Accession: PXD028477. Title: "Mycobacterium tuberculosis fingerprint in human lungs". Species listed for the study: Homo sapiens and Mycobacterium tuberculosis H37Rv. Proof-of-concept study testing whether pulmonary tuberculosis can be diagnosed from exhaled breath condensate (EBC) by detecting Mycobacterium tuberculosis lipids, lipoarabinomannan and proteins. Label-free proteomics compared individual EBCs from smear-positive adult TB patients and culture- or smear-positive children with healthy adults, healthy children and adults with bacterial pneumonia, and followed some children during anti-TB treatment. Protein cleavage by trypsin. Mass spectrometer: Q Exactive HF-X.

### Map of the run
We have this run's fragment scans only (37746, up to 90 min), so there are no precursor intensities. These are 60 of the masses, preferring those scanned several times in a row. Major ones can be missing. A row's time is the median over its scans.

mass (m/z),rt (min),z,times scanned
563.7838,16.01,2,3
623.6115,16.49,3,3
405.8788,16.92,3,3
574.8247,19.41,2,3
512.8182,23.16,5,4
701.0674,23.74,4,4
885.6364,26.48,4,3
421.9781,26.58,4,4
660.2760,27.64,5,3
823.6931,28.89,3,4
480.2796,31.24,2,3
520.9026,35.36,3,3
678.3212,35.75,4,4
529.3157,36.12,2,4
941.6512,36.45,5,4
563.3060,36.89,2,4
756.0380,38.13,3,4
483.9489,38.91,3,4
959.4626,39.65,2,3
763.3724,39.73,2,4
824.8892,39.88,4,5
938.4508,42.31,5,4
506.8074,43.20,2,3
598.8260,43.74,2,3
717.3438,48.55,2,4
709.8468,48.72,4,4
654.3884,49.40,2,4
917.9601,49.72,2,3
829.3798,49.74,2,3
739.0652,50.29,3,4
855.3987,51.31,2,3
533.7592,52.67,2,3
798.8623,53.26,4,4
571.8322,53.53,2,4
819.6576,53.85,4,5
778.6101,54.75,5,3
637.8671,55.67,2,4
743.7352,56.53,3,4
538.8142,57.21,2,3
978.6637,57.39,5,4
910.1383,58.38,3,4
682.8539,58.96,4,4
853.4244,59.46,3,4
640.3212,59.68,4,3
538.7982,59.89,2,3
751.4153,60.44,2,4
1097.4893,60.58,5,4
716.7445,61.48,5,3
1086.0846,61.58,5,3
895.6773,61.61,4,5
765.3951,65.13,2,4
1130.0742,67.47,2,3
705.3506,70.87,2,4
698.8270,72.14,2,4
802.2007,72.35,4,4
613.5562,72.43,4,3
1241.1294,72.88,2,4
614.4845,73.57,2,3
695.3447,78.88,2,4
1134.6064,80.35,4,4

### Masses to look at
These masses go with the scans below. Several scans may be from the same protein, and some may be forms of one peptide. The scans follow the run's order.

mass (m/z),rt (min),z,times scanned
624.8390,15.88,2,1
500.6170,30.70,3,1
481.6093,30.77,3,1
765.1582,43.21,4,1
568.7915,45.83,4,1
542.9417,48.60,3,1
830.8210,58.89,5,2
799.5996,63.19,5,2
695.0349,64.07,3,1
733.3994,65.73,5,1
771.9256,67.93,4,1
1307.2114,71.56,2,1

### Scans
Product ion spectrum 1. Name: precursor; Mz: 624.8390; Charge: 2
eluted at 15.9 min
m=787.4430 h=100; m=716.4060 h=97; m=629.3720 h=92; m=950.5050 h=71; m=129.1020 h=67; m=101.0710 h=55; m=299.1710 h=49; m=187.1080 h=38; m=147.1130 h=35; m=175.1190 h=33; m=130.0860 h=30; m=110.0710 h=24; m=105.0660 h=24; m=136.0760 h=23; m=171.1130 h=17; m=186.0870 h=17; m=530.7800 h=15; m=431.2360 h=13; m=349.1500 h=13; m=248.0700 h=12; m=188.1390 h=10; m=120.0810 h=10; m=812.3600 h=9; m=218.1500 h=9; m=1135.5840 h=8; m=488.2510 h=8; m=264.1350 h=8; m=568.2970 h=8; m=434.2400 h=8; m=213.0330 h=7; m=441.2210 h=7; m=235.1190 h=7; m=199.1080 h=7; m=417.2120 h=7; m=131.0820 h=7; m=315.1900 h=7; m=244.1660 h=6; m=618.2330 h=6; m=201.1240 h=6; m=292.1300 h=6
Proposed sequence: LGQYASPTAK(cam)R
How sure: fair
Other candidates: none
Source protein: Complement C4-B (C4B, P0C0L5) (or a close relative), if the peptide is right
Marked peaks:
787.4430  y7
716.4060  y6
629.3720  y5
950.5050  y8
101.0710  immonium Q
299.1710  b3
175.1190  y1
136.0760  immonium Y
171.1130  b2
186.0870  int. GQ
530.7800  y9-18^2
349.1500  int. GQY
1135.5840  y10
264.1350  int. QY-28
568.2970  y10^2
199.1080  int. PT
315.1900  y5^2
292.1300  int. QY

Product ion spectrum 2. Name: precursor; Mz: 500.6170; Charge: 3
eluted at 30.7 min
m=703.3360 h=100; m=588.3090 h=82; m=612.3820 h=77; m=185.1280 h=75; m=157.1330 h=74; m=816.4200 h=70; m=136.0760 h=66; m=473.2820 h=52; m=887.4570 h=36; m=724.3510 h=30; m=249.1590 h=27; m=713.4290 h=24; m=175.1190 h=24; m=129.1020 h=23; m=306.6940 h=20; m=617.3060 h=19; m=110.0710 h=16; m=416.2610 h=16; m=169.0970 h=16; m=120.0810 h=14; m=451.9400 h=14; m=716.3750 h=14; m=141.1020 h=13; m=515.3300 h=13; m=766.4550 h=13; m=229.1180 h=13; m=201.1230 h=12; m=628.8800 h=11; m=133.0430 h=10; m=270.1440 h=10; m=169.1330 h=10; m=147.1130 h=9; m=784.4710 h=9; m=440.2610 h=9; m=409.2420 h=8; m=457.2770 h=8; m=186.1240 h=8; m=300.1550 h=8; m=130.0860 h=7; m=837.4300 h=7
Proposed sequence: TK(cam)GLC(cam)VATPVQLR
How sure: fair
Other candidates: (cam)-TKGLC(cam)VATPVQLR, speculative
Source protein: Complement C4-B (C4B, P0C0L5) (or a close relative), if the peptide is right
Marked peaks (first sequence):
612.3820  y5
713.4290  y6
175.1190  y1
306.6940  y5^2
617.3060  b5
416.2610  y3
716.3750  b6
515.3300  y4
766.4550  y7-18
133.0430  immonium C(cam)
270.1440  b2-17
784.4710  y7
457.2770  b4
300.1550  b5-18^2

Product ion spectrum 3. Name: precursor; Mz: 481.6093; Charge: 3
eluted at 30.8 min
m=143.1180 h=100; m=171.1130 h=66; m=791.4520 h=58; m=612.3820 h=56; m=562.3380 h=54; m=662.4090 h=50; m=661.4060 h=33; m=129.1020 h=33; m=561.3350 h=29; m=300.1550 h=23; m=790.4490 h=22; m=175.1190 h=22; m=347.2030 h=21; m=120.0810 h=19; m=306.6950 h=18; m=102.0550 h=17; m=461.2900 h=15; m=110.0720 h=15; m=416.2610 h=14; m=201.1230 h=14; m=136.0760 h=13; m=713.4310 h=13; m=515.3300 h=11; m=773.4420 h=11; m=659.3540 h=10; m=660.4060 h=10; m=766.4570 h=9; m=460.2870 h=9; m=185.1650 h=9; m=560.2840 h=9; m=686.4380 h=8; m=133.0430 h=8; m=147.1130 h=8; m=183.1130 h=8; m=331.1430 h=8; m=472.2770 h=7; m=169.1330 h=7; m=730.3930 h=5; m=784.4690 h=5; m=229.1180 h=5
Proposed sequence: TKGLC(cam)VATPVQLR
How sure: firm
Other candidates: none
Source protein: Complement C4-B (C4B, P0C0L5) (or a close relative)
Marked peaks:
612.3820  y5
175.1190  y1
306.6950  y5^2
416.2610  y3
713.4310  y6
515.3300  y4
659.3540  b6
766.4570  y7-18
560.2840  b5
133.0430  immonium C(cam)
331.1430  int. GLC(cam)
730.3930  b7
784.4690  y7
Likely co-fragmented peptide: GLEVTITAR/2 at m/z 480.28, with b2 171.1130, b3 300.1550, y3 347.2030, y4 460.2870, y5 561.3350, y6 660.4060

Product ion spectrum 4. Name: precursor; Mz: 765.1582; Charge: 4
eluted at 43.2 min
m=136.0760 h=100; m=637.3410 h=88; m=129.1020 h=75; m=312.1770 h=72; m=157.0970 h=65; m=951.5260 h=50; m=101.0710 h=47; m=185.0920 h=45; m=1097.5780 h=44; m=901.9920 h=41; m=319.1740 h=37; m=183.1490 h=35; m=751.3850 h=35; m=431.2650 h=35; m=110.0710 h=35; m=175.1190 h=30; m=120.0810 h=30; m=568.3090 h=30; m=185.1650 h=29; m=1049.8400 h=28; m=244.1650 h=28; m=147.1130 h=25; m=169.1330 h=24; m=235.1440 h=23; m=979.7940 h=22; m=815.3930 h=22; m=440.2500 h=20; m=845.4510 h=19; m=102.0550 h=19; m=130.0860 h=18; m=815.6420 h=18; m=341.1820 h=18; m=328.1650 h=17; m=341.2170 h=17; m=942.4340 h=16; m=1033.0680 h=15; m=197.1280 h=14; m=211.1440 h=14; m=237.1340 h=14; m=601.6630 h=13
Proposed sequence: VLQIEK(cam)EGAIHREELVYELNPLDHR
How sure: speculative
Other candidates: VLQIEKEGAIH(cam)REELVYELNPLDHR, speculative
Source protein: Complement C4-B (C4B, P0C0L5) (or a close relative), if the peptide is right
Marked peaks (first sequence):
136.0760  immonium Y
637.3410  y5
312.1770  y2
951.5260  b16^2
101.0710  immonium Q
1097.5780  b18^2
901.9920  b15^2
319.1740  y5^2
183.1490  int. PL-28
751.3850  y6
110.0710  immonium H
175.1190  y1
185.1650  a2
440.2500  b7-18^2
845.4510  b14^2
102.0550  immonium E
341.2170  b3
211.1440  int. PL
601.6630  b15^3

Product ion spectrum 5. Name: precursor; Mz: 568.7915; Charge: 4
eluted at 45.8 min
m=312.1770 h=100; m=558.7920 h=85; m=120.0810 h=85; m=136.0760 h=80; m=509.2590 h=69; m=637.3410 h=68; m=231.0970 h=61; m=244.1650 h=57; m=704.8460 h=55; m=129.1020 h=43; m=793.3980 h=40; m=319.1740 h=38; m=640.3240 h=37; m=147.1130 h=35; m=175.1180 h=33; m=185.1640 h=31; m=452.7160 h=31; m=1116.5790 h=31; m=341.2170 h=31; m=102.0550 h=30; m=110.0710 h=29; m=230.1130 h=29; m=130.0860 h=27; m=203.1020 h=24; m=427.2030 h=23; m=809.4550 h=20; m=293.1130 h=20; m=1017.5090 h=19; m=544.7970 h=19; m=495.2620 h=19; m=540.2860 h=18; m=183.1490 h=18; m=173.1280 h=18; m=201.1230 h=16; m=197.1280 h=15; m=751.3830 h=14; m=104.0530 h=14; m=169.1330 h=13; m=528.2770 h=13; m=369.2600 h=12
Proposed sequence: EGAIHREE(-h2o)LVYELNPLDHR
How sure: speculative
Other candidates: E(-h2o)GAIHREELVYELNPLDHR, speculative; EGAIHRE(-h2o)ELVYELNPLDHR, speculative
Source protein: Complement C4-B (C4B, P0C0L5) (or a close relative)
Marked peaks (first sequence):
312.1770  y2
558.7920  b10^2
136.0760  immonium Y
509.2590  b9^2
637.3410  y5
704.8460  b12^2
793.3980  b7
319.1740  y5^2
640.3240  b11^2
175.1180  y1
452.7160  b8^2
1116.5790  b10
102.0550  a1
110.0710  immonium H
230.1130  a3
427.2030  y3
293.1130  int. YE
1017.5090  b9
540.2860  y4
751.3830  y6

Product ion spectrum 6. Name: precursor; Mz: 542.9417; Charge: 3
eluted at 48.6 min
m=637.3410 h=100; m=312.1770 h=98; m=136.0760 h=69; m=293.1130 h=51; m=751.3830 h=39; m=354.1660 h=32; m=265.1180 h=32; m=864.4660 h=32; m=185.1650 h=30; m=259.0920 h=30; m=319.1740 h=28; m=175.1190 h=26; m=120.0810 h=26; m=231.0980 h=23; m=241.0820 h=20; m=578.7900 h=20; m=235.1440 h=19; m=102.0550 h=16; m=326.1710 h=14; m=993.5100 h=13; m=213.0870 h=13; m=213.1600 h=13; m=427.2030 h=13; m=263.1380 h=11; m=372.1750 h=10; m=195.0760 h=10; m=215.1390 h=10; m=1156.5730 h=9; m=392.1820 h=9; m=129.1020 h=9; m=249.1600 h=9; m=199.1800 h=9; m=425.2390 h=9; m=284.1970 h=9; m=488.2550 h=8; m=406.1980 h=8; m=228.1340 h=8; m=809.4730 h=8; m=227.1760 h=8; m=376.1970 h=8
Proposed sequence: EELVYELNPLDHR
How sure: firm
Other candidates: none
Source protein: Complement C4-B (C4B, P0C0L5) (or a close relative)
Marked peaks:
637.3410  y5
312.1770  y2
136.0760  immonium Y
293.1130  int. YE
751.3830  y6
354.1660  b3-18
265.1180  int. YE-28
864.4660  y7
185.1650  int. LV-28
259.0920  b2
319.1740  y5^2
175.1190  y1
231.0980  a2
241.0820  b2-18
578.7900  y9^2
235.1440  int. VY-28
102.0550  a1
326.1710  int. PLD
993.5100  y8
213.1600  int. LV
427.2030  y3
263.1380  int. VY
372.1750  b3
1156.5730  y9
392.1820  int. VYE
488.2550  y8-18^2
406.1980  int. YEL
228.1340  int. LN
376.1970  y6^2

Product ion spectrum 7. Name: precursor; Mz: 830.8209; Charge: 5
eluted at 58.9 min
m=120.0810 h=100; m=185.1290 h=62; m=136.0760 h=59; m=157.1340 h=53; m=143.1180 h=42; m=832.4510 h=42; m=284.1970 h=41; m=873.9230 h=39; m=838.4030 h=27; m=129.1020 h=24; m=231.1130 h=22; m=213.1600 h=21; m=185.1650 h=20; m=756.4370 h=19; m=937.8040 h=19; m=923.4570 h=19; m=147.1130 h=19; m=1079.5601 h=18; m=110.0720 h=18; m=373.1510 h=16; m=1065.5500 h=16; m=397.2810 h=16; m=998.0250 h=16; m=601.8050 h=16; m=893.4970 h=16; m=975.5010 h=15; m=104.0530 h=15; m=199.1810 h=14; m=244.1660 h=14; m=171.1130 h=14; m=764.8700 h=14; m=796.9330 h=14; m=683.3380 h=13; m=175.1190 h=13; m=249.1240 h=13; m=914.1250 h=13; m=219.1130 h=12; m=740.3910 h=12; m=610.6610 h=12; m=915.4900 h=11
Proposed sequence: RTLTSVSVFVDHHLAPSFYFVAFYYHGDHPVANSLR
How sure: good
Other candidates: none
Source protein: Complement C4-B (C4B, P0C0L5) (or a close relative)
Marked peaks:
120.0810  immonium F
185.1290  int. LA
136.0760  immonium Y
157.1340  int. LA-28
143.1180  int. VA-28
832.4510  b15^2
873.9230  y15^2
838.4030  y14^2
756.4370  y7
923.4570  y16^2
1079.5601  b19^2
110.0720  immonium H
1065.5500  y10
998.0250  b18^2
601.8050  y11^2
893.4970  y8
171.1130  int. VA
764.8700  y13^2
796.9330  b14^2
683.3380  y12^2
175.1190  y1
219.1130  int. AF
740.3910  b13^2
915.4900  b17-18^2

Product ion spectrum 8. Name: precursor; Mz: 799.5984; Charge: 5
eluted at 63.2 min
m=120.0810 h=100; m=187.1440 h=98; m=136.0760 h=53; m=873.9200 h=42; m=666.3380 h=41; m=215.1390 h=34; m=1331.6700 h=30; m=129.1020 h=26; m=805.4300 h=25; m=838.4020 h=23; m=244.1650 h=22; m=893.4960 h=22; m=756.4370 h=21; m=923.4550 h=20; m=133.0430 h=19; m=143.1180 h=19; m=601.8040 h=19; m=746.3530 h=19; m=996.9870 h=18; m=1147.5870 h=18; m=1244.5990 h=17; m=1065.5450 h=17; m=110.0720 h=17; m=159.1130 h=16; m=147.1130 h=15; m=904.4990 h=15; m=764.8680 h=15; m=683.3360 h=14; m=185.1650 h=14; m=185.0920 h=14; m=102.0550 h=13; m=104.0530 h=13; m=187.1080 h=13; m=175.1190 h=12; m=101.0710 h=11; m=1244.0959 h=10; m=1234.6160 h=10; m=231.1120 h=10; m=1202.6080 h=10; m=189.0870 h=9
Against scan 7, the neutral mass is about 156.11 Da lighter. The peaks in common include scan 7's y8, y10, y11^2, y12^2, y13^2, y14^2, y15^2 and y16^2.
Proposed sequence: TLTSVSVFVDHHLAPSFYFVAFYYHGDHPVANSLR
How sure: good
Other candidates: none
Source protein: Complement C4-B (C4B, P0C0L5) (or a close relative)
Marked peaks:
120.0810  immonium F
187.1440  a2
136.0760  immonium Y
873.9200  y15^2
215.1390  b2
838.4020  y14^2
893.4960  y8
756.4370  y7
923.4550  y16^2
601.8040  y11^2
996.9870  y17^2
1244.5990  y21^2 M+1
1065.5450  y10
110.0720  immonium H
159.1130  int. SV-28
764.8680  y13^2
683.3360  y12^2
185.0920  int. PS
187.1080  int. SV
175.1190  y1
1244.0959  y21^2
1202.6080  y11
189.0870  int. TS
Likely co-fragmented peptide: ETTFNSLLC(cam)PSGGEVSEELSLK/3 at m/z 799.72, with y1 147.1130, y7 805.4300, y8 904.4990, y11 1147.5870, y12 1234.6160, y13 1331.6700

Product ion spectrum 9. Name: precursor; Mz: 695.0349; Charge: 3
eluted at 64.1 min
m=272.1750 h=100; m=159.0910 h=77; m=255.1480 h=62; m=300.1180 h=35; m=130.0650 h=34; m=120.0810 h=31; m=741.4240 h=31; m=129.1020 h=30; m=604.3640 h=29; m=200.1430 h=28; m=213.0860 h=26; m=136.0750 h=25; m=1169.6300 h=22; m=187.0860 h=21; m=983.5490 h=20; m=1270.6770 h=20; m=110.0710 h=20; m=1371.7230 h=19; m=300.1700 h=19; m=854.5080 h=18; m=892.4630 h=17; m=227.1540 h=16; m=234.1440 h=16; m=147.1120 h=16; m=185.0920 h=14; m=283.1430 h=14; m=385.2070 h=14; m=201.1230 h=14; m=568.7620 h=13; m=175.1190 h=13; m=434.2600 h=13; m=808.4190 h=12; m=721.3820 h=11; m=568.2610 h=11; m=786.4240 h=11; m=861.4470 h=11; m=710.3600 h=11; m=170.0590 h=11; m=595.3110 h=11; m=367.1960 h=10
Proposed sequence: WLPDSLTTWEIHGLSLSK
How sure: firm
Other candidates: none
Source protein: Complement C4-B (C4B, P0C0L5) (or a close relative)
Marked peaks:
272.1750  a2
159.0910  immonium W
300.1180  int. PDS
741.4240  y7
129.1020  y1-18
604.3640  y6
213.0860  int. PD
1169.6300  y10
983.5490  y9
1270.6770  y11
110.0710  immonium H
1371.7230  y12
300.1700  b2
854.5080  y8
892.4630  y16^2
234.1440  y2
147.1120  y1
185.0920  int. PD-28
201.1230  int. SL
434.2600  y4
786.4240  y14^2
595.3110  y16^3

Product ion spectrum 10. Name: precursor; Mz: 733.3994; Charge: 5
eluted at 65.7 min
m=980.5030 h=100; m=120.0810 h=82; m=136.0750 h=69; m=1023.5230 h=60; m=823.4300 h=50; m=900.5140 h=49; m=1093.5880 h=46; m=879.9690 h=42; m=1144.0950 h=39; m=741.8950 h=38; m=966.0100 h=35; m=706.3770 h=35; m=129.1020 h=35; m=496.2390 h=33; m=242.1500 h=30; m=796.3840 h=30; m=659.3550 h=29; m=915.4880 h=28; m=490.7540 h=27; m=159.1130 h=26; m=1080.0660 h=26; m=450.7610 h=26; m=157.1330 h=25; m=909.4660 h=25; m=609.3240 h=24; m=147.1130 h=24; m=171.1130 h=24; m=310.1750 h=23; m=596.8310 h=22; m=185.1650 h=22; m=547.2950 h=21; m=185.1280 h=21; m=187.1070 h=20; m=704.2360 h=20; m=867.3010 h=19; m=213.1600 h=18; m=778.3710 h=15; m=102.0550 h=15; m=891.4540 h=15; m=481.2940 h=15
Proposed sequence: LHLETDSLALVALGALDTALYAAGSK(cam)SHKPLNMGK
How sure: speculative
Other candidates: LHLETDSLALVALGALDTALYAAGSKSHK(cam)PLNMGK, speculative
Source protein: Complement C4-B (C4B, P0C0L5) (or a close relative), if the peptide is right
Marked peaks (first sequence):
980.5030  b9
136.0750  immonium Y
1023.5230  y19^2
823.4300  y15^2
1093.5880  b10
879.9690  y16^2
1144.0950  y22^2
741.8950  y14^2
966.0100  y18^2
706.3770  y13^2
129.1020  y1-18
242.1500  int. ALG
796.3840  b7
659.3550  y6
915.4880  y17^2
490.7540  b9^2
1080.0660  y20^2
157.1330  int. LA-28
909.4660  b8
147.1130  y1
171.1130  int. VA
596.8310  b11^2
185.1650  int. LV-28
547.2950  b10^2
185.1280  int. LA
187.1070  y2-17
213.1600  int. LV
778.3710  b7-18
102.0550  immonium E
891.4540  b8-18

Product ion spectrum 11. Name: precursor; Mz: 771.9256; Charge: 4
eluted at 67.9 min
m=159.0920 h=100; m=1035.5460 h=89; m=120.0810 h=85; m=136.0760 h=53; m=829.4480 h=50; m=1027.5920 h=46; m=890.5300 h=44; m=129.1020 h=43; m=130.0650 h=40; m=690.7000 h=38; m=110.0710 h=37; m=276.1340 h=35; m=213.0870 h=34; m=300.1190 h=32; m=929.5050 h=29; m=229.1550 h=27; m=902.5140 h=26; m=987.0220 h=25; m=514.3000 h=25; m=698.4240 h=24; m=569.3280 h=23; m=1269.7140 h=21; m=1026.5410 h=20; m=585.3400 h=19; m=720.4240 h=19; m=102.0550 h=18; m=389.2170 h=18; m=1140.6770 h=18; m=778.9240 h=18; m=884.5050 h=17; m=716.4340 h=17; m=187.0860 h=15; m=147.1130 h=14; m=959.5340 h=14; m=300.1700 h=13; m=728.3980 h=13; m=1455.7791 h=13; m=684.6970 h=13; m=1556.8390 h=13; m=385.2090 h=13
Proposed sequence: FQILTLWLPDSLTTWEIHGLSLSK(cam)TK
How sure: fair
Other candidates: none
Source protein: Complement C4-B (C4B, P0C0L5) (or a close relative), if the peptide is right
Marked peaks:
159.0920  immonium W
1035.5460  y18^2
120.0810  immonium F
829.4480  y14^2
1027.5920  y9
890.5300  y8
129.1020  y1-18
690.7000  y18^3
110.0710  immonium H
276.1340  b2
213.0870  int. PD
300.1190  int. PDS
929.5050  y16^2
902.5140  b7
987.0220  y17^2
514.3000  y9^2
698.4240  b6-18
1269.7140  y11
1026.5410  y18-18^2
585.3400  b5-18
720.4240  y6
102.0550  immonium E
389.2170  b3
1140.6770  y10
778.9240  y13^2
884.5050  b7-18
716.4340  b6
147.1130  y1
300.1700  int. LW
728.3980  y12^2
1556.8390  y13

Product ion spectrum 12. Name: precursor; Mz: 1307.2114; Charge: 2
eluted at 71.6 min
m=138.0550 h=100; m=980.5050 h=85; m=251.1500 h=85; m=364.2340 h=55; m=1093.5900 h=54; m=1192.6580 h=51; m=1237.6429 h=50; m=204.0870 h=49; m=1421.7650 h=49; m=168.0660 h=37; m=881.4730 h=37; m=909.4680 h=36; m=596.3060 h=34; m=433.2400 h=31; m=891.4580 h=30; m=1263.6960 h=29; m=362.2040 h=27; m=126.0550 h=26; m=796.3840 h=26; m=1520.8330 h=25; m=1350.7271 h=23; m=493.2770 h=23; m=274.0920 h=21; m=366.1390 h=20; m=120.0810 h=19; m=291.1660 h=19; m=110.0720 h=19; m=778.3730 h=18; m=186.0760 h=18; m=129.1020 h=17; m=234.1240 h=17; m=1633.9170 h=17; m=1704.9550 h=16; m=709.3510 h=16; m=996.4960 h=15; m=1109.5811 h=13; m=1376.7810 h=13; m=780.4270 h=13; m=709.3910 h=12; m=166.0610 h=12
Proposed sequence: LHLETDSLALVALGALDTALYAAGSK
How sure: firm
Other candidates: none
Source protein: Complement C4-B (C4B, P0C0L5) (or a close relative)
Marked peaks:
980.5050  b9
251.1500  b2
364.2340  b3
1093.5900  b10
1192.6580  b11
1237.6429  y13
1421.7650  y15
881.4730  y9
909.4680  b8
596.3060  y6
433.2400  y5
891.4580  b8-18
1263.6960  b12
362.2040  y4
796.3840  b7
1520.8330  y16
1350.7271  y14
493.2770  b4
291.1660  y3
110.0720  immonium H
778.3730  b7-18
129.1020  y1-18
1633.9170  y17
1704.9550  y18
709.3510  b6
996.4960  y10
1109.5811  y11
1376.7810  b13
780.4270  y8
709.3910  y7

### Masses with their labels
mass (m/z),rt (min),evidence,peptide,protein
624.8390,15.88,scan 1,LGQYASPTAK(cam)R (uncertain),"C4B (or a close relative), if the peptide is right"
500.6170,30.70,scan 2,TK(cam)GLC(cam)VATPVQLR (uncertain),"C4B (or a close relative), if the peptide is right"
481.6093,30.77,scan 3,TKGLC(cam)VATPVQLR,C4B (or a close relative)
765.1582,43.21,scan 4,VLQIEK(cam)EGAIHREELVYELNPLDHR (only a guess),"C4B (or a close relative), if the peptide is right"
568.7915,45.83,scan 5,EGAIHREE(-h2o)LVYELNPLDHR (site uncertain),C4B (or a close relative)
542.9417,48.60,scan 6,EELVYELNPLDHR,C4B (or a close relative)
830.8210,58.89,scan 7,RTLTSVSVFVDHHLAPSFYFVAFYYHGDHPVANSLR,C4B (or a close relative)
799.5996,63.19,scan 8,TLTSVSVFVDHHLAPSFYFVAFYYHGDHPVANSLR,C4B (or a close relative)
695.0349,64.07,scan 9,WLPDSLTTWEIHGLSLSK,C4B (or a close relative)
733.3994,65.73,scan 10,LHLETDSLALVALGALDTALYAAGSK(cam)SHKPLNMGK (only a guess),"C4B (or a close relative), if the peptide is right"
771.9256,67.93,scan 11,FQILTLWLPDSLTTWEIHGLSLSK(cam)TK (uncertain),"C4B (or a close relative), if the peptide is right"
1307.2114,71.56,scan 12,LHLETDSLALVALGALDTALYAAGSK,C4B (or a close relative)

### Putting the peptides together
- Scans 3, 5, 6, 7, 8, 9 and 12: 7 peptides of Complement C4-B (C4B, P0C0L5). These scans cover residues 524-559, 589-614, 798-828 and 936-954 of its 1744 residues. Each could also come from a close relative. Scans 1, 2, 4, 10 and 11 may belong here too.